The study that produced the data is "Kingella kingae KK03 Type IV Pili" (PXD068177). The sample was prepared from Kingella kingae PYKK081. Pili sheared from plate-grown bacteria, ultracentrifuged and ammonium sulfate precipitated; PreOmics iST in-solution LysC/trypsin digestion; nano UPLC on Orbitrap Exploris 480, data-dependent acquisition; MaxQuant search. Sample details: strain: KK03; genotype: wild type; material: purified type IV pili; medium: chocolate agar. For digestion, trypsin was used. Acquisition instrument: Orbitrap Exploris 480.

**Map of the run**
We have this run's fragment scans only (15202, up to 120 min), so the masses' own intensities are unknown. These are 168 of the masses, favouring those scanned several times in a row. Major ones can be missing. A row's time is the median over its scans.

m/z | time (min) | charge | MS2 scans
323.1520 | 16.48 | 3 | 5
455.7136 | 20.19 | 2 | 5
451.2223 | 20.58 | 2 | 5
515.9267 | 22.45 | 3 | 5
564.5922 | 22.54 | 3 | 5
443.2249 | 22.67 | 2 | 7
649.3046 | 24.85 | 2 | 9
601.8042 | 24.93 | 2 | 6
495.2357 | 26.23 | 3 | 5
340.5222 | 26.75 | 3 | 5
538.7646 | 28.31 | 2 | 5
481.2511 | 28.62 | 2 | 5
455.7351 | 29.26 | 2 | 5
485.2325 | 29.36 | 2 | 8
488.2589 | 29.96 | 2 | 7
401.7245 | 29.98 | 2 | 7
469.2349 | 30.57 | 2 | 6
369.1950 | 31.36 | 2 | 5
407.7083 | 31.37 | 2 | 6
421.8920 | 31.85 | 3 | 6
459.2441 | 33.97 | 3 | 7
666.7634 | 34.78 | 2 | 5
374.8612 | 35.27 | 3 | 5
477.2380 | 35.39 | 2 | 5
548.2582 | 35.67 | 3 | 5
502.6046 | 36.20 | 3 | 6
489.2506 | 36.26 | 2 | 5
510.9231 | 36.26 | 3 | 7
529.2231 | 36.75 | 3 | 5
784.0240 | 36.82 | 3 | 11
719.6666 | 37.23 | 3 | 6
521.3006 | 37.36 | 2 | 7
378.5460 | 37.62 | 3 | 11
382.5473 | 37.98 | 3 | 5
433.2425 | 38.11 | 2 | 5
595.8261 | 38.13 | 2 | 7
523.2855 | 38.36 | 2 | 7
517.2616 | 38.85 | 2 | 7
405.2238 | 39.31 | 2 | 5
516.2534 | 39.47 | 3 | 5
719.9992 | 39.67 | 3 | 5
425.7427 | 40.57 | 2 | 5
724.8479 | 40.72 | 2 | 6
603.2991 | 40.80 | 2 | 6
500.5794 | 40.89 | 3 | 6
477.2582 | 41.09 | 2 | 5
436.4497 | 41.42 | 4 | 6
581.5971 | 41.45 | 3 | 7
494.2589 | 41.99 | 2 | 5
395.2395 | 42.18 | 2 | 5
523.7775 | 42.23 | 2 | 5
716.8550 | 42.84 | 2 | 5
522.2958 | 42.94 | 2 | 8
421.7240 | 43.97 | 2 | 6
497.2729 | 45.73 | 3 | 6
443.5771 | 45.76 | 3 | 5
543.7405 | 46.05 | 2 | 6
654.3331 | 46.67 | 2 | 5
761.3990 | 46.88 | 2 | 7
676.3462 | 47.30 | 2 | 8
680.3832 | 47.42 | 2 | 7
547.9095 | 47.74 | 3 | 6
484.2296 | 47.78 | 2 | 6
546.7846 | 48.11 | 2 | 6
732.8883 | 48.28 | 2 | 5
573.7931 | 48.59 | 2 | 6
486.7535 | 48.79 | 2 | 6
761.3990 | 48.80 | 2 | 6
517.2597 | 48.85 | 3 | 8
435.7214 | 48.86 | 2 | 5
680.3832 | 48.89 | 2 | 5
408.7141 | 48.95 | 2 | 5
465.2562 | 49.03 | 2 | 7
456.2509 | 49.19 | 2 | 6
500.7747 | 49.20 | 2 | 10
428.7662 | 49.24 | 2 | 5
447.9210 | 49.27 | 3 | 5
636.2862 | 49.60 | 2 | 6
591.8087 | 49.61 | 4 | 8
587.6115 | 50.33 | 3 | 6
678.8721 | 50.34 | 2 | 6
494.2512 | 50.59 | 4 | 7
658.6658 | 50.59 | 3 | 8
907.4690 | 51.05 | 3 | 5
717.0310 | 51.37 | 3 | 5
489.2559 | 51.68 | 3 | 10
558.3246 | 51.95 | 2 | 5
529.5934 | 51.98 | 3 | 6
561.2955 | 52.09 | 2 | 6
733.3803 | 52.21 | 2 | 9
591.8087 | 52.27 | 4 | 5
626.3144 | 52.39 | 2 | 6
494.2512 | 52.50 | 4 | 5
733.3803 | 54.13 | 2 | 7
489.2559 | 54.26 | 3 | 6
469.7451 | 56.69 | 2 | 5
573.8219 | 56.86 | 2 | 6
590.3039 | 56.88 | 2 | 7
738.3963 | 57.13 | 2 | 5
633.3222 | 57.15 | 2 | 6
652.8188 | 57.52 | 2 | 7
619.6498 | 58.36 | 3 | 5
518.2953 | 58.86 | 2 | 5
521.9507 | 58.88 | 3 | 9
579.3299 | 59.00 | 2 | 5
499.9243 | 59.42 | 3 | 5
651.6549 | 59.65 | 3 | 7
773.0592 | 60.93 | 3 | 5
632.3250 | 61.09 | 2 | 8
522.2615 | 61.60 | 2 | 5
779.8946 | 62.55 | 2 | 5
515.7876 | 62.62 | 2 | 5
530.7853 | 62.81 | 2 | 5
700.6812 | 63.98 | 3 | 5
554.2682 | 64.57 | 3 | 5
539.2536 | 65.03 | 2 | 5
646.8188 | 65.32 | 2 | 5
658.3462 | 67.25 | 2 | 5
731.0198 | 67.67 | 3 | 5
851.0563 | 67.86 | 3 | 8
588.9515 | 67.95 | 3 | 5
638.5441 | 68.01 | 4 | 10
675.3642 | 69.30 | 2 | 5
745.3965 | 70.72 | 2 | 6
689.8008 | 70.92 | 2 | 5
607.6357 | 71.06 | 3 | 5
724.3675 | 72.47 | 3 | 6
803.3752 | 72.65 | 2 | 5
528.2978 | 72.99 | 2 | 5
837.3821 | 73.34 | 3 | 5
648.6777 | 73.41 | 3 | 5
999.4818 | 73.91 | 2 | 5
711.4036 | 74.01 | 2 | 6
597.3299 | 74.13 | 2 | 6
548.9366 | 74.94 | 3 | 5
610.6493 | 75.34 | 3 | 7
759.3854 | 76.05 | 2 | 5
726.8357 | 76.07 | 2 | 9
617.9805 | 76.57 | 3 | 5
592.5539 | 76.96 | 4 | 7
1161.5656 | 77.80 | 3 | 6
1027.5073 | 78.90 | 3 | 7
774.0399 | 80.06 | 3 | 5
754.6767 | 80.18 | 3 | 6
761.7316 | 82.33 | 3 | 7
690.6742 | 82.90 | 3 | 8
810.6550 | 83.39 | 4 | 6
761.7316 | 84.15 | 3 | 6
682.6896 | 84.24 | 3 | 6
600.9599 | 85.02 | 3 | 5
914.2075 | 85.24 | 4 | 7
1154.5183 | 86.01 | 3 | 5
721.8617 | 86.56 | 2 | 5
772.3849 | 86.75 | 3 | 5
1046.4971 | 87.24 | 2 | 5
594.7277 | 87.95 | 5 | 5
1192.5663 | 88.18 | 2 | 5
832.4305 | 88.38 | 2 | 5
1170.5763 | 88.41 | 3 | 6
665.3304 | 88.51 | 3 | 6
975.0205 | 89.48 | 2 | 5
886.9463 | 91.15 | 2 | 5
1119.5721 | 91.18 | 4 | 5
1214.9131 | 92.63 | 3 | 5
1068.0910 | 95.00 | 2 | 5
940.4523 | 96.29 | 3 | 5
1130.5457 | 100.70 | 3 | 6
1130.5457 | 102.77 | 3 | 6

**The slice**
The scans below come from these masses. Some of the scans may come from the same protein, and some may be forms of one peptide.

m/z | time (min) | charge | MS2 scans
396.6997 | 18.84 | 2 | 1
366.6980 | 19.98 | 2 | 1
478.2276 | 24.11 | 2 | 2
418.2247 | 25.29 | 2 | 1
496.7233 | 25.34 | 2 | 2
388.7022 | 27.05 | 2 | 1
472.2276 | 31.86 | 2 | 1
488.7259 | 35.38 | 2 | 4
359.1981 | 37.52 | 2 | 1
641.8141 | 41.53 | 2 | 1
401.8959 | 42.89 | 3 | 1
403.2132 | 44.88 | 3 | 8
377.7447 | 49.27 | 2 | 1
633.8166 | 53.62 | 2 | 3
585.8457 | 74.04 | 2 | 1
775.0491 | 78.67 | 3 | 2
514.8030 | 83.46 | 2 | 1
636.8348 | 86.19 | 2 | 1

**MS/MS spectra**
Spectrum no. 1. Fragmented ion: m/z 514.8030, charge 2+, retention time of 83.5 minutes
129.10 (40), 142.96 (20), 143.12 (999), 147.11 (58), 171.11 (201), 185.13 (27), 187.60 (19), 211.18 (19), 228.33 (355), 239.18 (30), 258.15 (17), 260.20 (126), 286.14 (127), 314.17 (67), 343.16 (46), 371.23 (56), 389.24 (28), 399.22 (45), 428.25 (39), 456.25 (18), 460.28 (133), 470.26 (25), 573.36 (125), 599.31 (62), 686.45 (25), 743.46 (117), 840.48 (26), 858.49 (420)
Candidate sequences:
1. GIDGLIAELK 99%
Source protein: Probable phospholipid-binding protein mlaC (mlaC, A0AAX2J1H2)
Marked peaks:
147.11  y1
260.20  y2
389.24  y3
460.28  y4
573.36  y5
686.45  y6
743.46  y7
858.49  y8
171.11  b2
286.14  b3
343.16  b4
456.25  b5
129.10  y1-18
371.23  y3-18
840.48  y8-18
143.12  a2
258.15  a3
428.25  a5
185.13  IA internal
314.17  IAE internal
399.22  IDGL internal

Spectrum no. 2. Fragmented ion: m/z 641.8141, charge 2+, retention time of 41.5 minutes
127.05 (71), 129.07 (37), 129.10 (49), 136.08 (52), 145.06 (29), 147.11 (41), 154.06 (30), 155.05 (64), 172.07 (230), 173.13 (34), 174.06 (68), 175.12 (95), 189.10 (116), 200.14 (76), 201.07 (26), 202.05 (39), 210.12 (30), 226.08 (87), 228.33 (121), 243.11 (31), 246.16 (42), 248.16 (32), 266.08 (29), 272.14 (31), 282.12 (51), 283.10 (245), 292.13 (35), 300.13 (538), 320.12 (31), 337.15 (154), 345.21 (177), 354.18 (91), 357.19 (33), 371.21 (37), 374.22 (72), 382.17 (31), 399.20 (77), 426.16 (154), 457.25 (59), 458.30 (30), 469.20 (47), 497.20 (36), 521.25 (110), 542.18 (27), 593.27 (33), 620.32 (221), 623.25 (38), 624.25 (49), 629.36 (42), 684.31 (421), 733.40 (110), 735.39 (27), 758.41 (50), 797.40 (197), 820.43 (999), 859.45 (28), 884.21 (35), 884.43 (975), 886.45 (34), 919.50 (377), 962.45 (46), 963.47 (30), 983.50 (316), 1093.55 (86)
Candidate sequences:
1. GNQVSIYM[Oxidation]QAR 99%
Source protein: Major pilin subunit (NCTC10529_01297, A0AAX2J5F9)
Marked peaks:
175.12  y1
246.16  y2
374.22  y3
521.25  y4
684.31  y5
797.40  y6
884.43  y7
983.50  y8
172.07  b2
300.13  b3
399.20  b4
357.19  y3-17
457.25  y4-64
620.32  y5-64
733.40  y6-64
820.43  y7-64
919.50  y8-64
1093.55  y9-18
154.06  b2-18
155.05  b2-17
282.12  b3-18
283.10  b3-17
382.17  b4-17
469.20  b5-17
272.14  a3
243.11  NQ internal
136.08  immonium Y

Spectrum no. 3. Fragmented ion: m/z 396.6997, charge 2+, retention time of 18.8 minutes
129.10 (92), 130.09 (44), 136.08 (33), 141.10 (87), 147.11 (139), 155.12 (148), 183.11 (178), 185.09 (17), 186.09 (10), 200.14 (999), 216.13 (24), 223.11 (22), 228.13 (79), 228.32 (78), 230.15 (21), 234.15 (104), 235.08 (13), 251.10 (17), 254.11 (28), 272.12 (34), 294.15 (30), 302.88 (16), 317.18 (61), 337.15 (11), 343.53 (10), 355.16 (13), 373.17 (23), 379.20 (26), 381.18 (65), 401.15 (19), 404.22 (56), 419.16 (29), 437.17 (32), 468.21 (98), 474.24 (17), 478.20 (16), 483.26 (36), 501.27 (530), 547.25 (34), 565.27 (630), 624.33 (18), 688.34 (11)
Candidate sequences:
1. NIPSSM[Oxidation]K 99%
Source protein: Major pilin subunit (NCTC10529_01297, A0AAX2J5F9)
Marked peaks:
147.11  y1
294.15  y2
381.18  y3
468.21  y4
565.27  y5
228.13  b2
129.10  y1-18
130.09  y1-17
230.15  y2-64
317.18  y3-64
404.22  y4-64
501.27  y5-64
547.25  y5-18
200.14  a2
185.09  PS internal
235.08  SM[Oxidation] internal
254.11  PSS-18 internal
272.12  PSS internal
419.16  PSSM[Oxidation] internal

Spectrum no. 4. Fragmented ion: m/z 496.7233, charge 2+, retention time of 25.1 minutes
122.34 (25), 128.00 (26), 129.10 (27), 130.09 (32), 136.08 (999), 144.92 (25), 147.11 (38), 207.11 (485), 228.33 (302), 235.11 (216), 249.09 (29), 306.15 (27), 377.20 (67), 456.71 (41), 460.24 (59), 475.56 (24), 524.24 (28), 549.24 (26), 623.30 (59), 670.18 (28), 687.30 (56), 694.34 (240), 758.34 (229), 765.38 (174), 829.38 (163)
Candidate sequences:
1. YAAYM[Oxidation]TEK 99%
Source protein: Major pilin subunit (NCTC10529_01297, A0AAX2J5F9)
Marked peaks:
147.11  y1
377.20  y3
524.24  y4
687.30  y5
758.34  y6
829.38  y7
235.11  b2
306.15  b3
129.10  y1-18
130.09  y1-17
460.24  y4-64
623.30  y5-64
694.34  y6-64
765.38  y7-64
207.11  a2
249.09  M[Oxidation]T internal
136.08  immonium Y

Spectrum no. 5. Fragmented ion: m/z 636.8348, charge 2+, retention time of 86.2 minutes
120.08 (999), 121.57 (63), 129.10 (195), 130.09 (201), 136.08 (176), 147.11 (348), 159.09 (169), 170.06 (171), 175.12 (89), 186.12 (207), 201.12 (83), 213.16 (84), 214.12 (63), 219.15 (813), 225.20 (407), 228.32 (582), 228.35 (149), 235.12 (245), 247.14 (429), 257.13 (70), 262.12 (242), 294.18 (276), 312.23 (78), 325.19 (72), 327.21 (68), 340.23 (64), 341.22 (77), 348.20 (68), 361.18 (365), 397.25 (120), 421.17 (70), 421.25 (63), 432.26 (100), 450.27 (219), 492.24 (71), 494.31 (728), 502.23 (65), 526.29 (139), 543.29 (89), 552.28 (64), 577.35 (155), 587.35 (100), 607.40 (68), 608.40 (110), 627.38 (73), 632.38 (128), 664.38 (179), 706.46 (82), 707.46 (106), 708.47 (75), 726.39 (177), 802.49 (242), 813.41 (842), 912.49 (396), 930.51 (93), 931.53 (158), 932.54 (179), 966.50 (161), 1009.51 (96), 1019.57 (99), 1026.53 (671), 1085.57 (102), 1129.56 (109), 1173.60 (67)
Candidate sequences:
1. VFNVSFEGVFK 99%
Source protein: Probable phospholipid-binding protein mlaC (mlaC, A0AAX2J1H2)
Marked peaks:
147.11  y1
294.18  y2
450.27  y4
726.39  y6
813.41  y7
912.49  y8
1026.53  y9
1173.60  y10
247.14  b2
361.18  b3
129.10  y1-18
130.09  y1-17
432.26  y4-18
1009.51  y9-17
219.15  a2
186.12  NV-28 internal
214.12  NV internal
262.12  FN internal
421.17  SFEG internal
120.08  immonium F

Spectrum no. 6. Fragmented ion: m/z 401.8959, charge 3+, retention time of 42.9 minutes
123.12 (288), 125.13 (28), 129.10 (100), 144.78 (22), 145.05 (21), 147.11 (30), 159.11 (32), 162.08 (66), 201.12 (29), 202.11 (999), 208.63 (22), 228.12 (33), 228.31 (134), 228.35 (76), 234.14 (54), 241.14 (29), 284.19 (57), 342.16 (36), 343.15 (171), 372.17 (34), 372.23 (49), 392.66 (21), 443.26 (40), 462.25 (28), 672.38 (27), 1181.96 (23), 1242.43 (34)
Candidate sequences:
1. QQFKPILDSK 85%
2. other 15%
Source protein: Probable phospholipid-binding protein mlaC (mlaC, A0AAX2J1H2)
Marked peaks:
147.11  y1
234.14  y2
462.25  y4
672.38  y6
129.10  y1-18

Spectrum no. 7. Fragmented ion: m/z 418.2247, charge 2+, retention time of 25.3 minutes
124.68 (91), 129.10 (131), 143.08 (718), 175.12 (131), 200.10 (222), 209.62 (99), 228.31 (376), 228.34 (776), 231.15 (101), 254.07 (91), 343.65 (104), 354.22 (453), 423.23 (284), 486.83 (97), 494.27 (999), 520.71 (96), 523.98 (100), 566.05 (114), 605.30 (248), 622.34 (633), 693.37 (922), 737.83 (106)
Candidate sequences:
1. AAAQATFR 99%
Source protein: Small ribosomal subunit protein bS20 (rpsT, A0AAX2J3X6)
Marked peaks:
175.12  y1
423.23  y3
494.27  y4
622.34  y5
693.37  y6
143.08  b2
605.30  y5-17
200.10  AQ internal

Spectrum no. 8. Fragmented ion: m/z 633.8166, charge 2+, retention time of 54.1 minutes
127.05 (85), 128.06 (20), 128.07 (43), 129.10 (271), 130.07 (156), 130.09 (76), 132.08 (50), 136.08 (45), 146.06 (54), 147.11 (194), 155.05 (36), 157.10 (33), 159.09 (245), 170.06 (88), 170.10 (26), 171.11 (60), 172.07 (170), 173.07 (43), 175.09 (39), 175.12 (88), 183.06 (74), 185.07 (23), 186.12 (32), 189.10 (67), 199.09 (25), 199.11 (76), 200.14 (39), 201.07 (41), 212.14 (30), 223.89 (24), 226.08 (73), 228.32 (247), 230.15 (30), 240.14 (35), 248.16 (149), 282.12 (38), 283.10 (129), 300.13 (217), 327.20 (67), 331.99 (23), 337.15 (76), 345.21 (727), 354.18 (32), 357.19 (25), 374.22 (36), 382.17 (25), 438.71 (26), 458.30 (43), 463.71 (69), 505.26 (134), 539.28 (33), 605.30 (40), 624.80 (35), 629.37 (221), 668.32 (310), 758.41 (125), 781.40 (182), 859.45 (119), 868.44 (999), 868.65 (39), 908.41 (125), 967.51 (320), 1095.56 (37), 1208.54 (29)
Against scan 2, the neutral mass is about 16.00 Da lighter. Shared peaks include scan 2's b2, b3, y1 and y3. Shifted by that mass: that scan's y4 to 505.26, y5 to 668.32, y6 to 781.40, y7 to 868.44, y8 to 967.51.
Candidate sequences:
1. GNQVSIYMQAR 99%
Source protein: Major pilin subunit (NCTC10529_01297, A0AAX2J5F9)
Marked peaks:
175.12  y1
374.22  y3
505.26  y4
668.32  y5
781.40  y6
868.44  y7
967.51  y8
1095.56  y9
605.30  y10^2
172.07  b2
300.13  b3
357.19  y3-17
539.28  y9-18^2
155.05  b2-17
282.12  b3-18
283.10  b3-17
382.17  b4-17
136.08  immonium Y
173.07  b2 M+1

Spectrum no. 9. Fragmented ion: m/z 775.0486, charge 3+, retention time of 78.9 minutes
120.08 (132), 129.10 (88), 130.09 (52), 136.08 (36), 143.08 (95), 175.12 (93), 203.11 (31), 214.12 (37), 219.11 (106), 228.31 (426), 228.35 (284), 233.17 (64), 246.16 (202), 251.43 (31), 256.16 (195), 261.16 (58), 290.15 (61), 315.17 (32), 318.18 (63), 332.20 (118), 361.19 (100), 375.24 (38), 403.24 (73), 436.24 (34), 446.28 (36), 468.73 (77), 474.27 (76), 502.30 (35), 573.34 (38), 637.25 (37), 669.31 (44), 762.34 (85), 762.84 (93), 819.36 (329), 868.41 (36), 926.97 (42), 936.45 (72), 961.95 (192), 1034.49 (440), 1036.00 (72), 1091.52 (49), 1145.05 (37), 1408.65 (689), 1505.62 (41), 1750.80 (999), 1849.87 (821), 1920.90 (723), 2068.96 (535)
Candidate sequences:
1. AAIFAVINDANATDEERFEAR 99%
Source protein: Small ribosomal subunit protein uS14 (rpsN, A0AAX2J194)
Marked peaks:
175.12  y1
246.16  y2
936.45  y7
468.73  y7^2
669.31  y11^2
1408.65  y12
762.34  y13^2
819.36  y14^2
1750.80  y15
1849.87  y16
1920.90  y17
1034.49  y18^2
143.08  b2
256.16  b3
403.24  b4
474.27  b5
573.34  b6
375.24  a4
446.28  a5
219.11  FA internal
233.17  IF-28 internal
261.16  IF internal
318.18  FAV internal
332.20  AIF internal
120.08  immonium F
762.84  y13^2 M+1

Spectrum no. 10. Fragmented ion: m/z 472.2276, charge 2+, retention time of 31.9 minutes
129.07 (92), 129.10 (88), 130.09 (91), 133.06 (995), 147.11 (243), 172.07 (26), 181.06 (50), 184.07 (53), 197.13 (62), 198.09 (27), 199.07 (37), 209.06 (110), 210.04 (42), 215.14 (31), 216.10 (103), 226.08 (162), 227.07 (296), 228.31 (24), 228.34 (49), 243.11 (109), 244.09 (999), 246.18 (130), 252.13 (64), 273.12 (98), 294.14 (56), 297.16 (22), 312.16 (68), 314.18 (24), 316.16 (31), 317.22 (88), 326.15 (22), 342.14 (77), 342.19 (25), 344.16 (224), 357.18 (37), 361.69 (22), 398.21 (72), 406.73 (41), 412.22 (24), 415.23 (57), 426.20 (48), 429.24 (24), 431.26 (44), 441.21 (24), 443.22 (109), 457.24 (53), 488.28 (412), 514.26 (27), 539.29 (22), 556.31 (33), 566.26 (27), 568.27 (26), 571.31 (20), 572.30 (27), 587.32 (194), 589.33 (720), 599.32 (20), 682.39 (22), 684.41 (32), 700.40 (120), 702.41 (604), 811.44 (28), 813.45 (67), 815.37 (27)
Candidate sequences: unassigned

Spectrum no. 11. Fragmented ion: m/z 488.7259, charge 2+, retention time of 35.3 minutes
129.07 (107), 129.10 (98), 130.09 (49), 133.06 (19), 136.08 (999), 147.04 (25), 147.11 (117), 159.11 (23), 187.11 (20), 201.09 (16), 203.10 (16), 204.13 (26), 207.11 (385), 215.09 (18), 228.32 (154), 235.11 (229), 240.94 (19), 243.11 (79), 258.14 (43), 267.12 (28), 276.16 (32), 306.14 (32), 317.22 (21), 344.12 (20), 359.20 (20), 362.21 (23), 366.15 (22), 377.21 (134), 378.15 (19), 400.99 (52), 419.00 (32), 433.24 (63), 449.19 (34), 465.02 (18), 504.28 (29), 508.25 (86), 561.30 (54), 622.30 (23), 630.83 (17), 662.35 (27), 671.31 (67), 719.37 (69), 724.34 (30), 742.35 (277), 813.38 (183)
Compared with scan 4, this peptide measures about 15.99 Da lighter. The peaks in common include that scan's b2, b3, y1 and y3. Moved by the same mass: that scan's y4 to 508.25, y5 to 671.31, y6 to 742.35, y7 to 813.38.
Candidate sequences:
1. YAAYMTEK 99%
Source protein: Major pilin subunit (NCTC10529_01297, A0AAX2J5F9)
Marked peaks:
147.11  y1
276.16  y2
377.21  y3
508.25  y4
671.31  y5
742.35  y6
813.38  y7
235.11  b2
306.14  b3
129.10  y1-18
130.09  y1-17
258.14  y2-18
359.20  y3-18
724.34  y6-18
207.11  a2
136.08  immonium Y

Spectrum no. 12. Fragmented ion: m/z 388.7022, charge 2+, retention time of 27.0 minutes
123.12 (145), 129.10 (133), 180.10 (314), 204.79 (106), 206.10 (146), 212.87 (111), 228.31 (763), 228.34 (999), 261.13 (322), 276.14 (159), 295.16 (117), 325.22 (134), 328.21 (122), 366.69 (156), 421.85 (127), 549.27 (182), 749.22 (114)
Candidate sequences:
1. NIPSSMK 60%
2. other 40%
Source protein: Major pilin subunit (NCTC10529_01297, A0AAX2J5F9), if the peptide is right
Marked peaks:
549.27  y5
129.10  y1-18
261.13  y2-17

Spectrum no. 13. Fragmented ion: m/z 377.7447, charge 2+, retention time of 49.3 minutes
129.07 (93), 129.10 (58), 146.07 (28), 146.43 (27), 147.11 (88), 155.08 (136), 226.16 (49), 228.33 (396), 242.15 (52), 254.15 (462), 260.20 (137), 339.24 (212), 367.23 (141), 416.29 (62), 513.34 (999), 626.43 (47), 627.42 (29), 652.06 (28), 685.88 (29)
Candidate sequences:
1. GAIPGVIK 99%
Source protein: Small ribosomal subunit protein uS14 (rpsN, A0AAX2J194)
Marked peaks:
147.11  y1
260.20  y2
416.29  y4
513.34  y5
626.43  y6
129.07  b2
242.15  b3
129.10  y1-18
155.08  PG internal
254.15  PGV internal
367.23  IPGV internal

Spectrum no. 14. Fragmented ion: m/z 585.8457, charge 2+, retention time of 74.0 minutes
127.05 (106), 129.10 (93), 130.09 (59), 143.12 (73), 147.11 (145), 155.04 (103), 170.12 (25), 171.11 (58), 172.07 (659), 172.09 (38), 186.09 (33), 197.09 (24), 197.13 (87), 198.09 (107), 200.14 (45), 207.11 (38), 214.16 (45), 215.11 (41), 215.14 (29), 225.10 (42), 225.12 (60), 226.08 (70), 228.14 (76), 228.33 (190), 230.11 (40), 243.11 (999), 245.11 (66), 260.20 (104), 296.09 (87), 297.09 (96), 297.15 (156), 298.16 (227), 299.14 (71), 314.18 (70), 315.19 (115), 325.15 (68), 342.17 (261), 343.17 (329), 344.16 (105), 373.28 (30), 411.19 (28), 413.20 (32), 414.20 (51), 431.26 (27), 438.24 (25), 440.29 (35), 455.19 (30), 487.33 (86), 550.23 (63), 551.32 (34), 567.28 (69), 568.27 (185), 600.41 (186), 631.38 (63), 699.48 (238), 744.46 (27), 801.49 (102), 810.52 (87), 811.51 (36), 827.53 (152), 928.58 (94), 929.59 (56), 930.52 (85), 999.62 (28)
Candidate sequences:
1. GNATQVLNILK 99%
Source protein: Probable phospholipid-binding protein mlaC (mlaC, A0AAX2J1H2)
Marked peaks:
147.11  y1
260.20  y2
373.28  y3
487.33  y4
600.41  y5
699.48  y6
827.53  y7
928.58  y8
999.62  y9
172.07  b2
243.11  b3
344.16  b4
129.10  y1-18
130.09  y1-17
810.52  y7-17
155.04  b2-17
225.10  b3-18
226.08  b3-17
455.19  b5-17
215.11  a3
186.09  NA internal
200.14  QV-28 internal
228.14  QV internal
230.11  TQ internal
440.29  VLNI internal

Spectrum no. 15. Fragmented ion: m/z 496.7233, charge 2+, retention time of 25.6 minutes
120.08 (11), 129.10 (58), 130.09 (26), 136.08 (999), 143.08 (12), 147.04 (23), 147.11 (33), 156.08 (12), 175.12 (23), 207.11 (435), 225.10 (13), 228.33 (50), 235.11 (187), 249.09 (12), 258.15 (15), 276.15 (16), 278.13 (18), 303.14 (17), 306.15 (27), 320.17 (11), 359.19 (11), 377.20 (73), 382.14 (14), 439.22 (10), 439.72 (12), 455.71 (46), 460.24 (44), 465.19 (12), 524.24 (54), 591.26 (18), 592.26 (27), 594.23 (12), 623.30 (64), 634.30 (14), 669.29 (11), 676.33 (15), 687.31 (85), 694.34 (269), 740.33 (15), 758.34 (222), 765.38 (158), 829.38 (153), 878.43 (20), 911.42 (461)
Same precursor as scan 4. Recurring here: that scan's b2, b3, y1, y3, y4, y5, y6 and y7.
Candidate sequences:
1. YAAYM[Oxidation]TEK 99%
Source protein: Major pilin subunit (NCTC10529_01297, A0AAX2J5F9)
Marked peaks:
147.11  y1
276.15  y2
377.20  y3
524.24  y4
687.31  y5
758.34  y6
829.38  y7
235.11  b2
306.15  b3
129.10  y1-18
130.09  y1-17
258.15  y2-18
359.19  y3-18
460.24  y4-64
623.30  y5-64
669.29  y5-18
694.34  y6-64
740.33  y6-18
765.38  y7-64
207.11  a2
143.08  AA internal
249.09  M[Oxidation]T internal
382.14  AYM[Oxidation] internal
136.08  immonium Y

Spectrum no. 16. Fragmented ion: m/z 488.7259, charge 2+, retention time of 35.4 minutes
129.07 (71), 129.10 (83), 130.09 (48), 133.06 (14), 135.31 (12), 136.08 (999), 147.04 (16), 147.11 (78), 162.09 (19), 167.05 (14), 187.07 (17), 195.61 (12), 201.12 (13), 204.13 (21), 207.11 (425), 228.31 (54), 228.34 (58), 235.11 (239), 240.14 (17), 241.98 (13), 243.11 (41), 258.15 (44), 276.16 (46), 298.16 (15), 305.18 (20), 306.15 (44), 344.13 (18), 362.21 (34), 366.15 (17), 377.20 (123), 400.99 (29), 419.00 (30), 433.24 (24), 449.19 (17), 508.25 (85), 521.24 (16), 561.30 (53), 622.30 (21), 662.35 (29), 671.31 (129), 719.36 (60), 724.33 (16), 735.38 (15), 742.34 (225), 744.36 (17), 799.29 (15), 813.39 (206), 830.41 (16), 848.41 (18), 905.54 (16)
Same precursor as scan 11 and at about the same time. The peaks in common include that scan's b3, y1, y2, y3, y4, y5, y6 and y7.
Candidate sequences:
1. YAAYMTEK 99%
Source protein: Major pilin subunit (NCTC10529_01297, A0AAX2J5F9)
Marked peaks:
147.11  y1
276.16  y2
377.20  y3
508.25  y4
671.31  y5
742.34  y6
813.39  y7
235.11  b2
306.15  b3
129.10  y1-18
130.09  y1-17
258.15  y2-18
724.33  y6-18
207.11  a2
366.15  AYM internal
136.08  immonium Y

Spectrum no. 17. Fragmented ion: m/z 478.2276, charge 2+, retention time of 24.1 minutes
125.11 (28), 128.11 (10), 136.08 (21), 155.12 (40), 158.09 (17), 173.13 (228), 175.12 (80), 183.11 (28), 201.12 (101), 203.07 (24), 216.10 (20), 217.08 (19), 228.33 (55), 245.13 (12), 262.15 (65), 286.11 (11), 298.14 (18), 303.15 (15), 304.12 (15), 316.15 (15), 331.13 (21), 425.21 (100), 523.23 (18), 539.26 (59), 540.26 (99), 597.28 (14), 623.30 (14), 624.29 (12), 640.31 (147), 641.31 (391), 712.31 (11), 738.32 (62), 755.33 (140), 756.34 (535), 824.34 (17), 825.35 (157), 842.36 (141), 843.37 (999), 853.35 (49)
Candidate sequences:
1. LSDTNYSR 99%
Source protein: Major pilin subunit (NCTC10529_01297, A0AAX2J5F9)
Marked peaks:
175.12  y1
262.15  y2
425.21  y3
539.26  y4
640.31  y5
755.33  y6
842.36  y7
201.12  b2
316.15  b3
158.09  y1-17
245.13  y2-17
183.11  b2-18
298.14  b3-18
173.13  a2
286.11  SDT-18 internal
304.12  SDT internal
331.13  DTN internal
136.08  immonium Y

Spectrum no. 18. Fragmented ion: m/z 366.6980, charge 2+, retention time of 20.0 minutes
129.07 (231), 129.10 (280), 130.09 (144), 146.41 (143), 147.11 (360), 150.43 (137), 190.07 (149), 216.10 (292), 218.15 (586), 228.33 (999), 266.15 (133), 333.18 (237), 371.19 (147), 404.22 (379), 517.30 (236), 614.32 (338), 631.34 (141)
Candidate sequences:
1. TNLADAK 99%
Source protein: Major pilin subunit (NCTC10529_01297, A0AAX2J5F9)
Marked peaks:
147.11  y1
218.15  y2
333.18  y3
404.22  y4
517.30  y5
631.34  y6
216.10  b2
129.10  y1-18
130.09  y1-17
614.32  y6-17
371.19  LADA internal

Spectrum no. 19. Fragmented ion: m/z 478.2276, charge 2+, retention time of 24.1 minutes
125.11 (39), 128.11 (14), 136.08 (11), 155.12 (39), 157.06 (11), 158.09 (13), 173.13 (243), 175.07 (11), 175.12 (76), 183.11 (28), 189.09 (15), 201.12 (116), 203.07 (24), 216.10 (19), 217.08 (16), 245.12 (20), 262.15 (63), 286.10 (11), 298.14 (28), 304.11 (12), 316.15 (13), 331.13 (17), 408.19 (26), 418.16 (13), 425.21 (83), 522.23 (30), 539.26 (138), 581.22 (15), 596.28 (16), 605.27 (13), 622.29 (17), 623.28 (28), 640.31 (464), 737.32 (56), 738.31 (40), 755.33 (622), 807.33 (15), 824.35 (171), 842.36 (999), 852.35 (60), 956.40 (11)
Same precursor as scan 17 and at about the same time. The peaks in common include scan 17's b3, y1, y2, y3, y4, y5, y6 and y7.
Candidate sequences:
1. LSDTNYSR 99%
Source protein: Major pilin subunit (NCTC10529_01297, A0AAX2J5F9)
Marked peaks:
175.12  y1
262.15  y2
425.21  y3
539.26  y4
640.31  y5
755.33  y6
842.36  y7
201.12  b2
316.15  b3
158.09  y1-17
245.12  y2-17
408.19  y3-17
522.23  y4-17
622.29  y5-18
623.28  y5-17
737.32  y6-18
738.31  y6-17
824.35  y7-18
183.11  b2-18
298.14  b3-18
173.13  a2
175.07  SD-28 internal
189.09  DT-28 internal
203.07  SD internal
216.10  TN internal
217.08  DT internal
286.10  SDT-18 internal
304.11  SDT internal
331.13  DTN internal
418.16  SDTN internal
136.08  immonium Y

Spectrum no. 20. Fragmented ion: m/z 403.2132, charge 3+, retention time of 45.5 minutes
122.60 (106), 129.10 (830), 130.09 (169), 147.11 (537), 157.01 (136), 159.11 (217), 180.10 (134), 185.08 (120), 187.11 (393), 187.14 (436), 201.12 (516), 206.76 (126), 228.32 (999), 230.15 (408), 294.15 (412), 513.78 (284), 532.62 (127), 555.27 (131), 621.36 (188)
Candidate sequences: unassigned

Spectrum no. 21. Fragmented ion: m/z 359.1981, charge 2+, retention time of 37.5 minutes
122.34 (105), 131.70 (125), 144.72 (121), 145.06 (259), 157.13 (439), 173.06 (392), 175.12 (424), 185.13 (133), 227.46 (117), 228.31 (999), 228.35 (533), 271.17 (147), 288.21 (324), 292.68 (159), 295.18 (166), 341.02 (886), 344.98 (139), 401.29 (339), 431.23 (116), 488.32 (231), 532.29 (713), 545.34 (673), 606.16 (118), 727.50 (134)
Candidate sequences:
1. DGGSLLR 99%
Source protein: Probable phospholipid-binding protein mlaC (mlaC, A0AAX2J1H2)
Marked peaks:
175.12  y1
288.21  y2
401.29  y3
488.32  y4
545.34  y5
173.06  b2
271.17  y2-17
292.68  y6-18^2
145.06  a2

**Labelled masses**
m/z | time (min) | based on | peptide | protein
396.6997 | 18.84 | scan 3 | NIPSSM[Oxidation]K | Major pilin subunit (A0AAX2J5F9)
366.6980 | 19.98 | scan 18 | TNLADAK | Major pilin subunit (A0AAX2J5F9)
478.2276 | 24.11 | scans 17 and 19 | LSDTNYSR | Major pilin subunit (A0AAX2J5F9)
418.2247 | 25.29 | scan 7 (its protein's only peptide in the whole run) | AAAQATFR | rpsT (rests on one peptide)
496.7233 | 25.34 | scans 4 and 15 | YAAYM[Oxidation]TEK | Major pilin subunit (A0AAX2J5F9)
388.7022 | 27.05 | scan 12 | NIPSSMK (uncertain) | Major pilin subunit (A0AAX2J5F9), if the peptide is right
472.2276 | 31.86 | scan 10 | unassigned | -
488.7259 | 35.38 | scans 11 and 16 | YAAYMTEK | Major pilin subunit (A0AAX2J5F9)
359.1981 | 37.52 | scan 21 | DGGSLLR | mlaC
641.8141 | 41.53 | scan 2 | GNQVSIYM[Oxidation]QAR | Major pilin subunit (A0AAX2J5F9)
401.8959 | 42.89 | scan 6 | QQFKPILDSK | mlaC
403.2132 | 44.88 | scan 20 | unassigned | -
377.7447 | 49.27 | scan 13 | GAIPGVIK | rpsN
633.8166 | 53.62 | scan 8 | GNQVSIYMQAR | Major pilin subunit (A0AAX2J5F9)
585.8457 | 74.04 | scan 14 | GNATQVLNILK | mlaC
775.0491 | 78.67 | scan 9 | AAIFAVINDANATDEERFEAR | rpsN
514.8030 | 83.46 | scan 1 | GIDGLIAELK | mlaC
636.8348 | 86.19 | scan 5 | VFNVSFEGVFK | mlaC

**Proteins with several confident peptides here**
- Scans 1, 5, 6, 14 and 21: 5 peptides of Probable phospholipid-binding protein mlaC (mlaC, A0AAX2J1H2). These scans cover residues 33-43, 124-130, 164-174 and 181-200 of its 206 residues.
- Scans 2, 3, 4, 8, 11, 15, 16, 17, 18 and 19: 5 peptides of Major pilin subunit (NCTC10529_01297, A0AAX2J5F9). These scans cover residues 26-32, 47-54, 75-81, 97-107 and 115-122 of its 149 residues. Scan 12 may belong here too.
- Scans 9 and 13: 2 peptides of Small ribosomal subunit protein uS14 (rpsN, A0AAX2J194). These scans cover residues 25-45 and 91-98 of its 101 residues.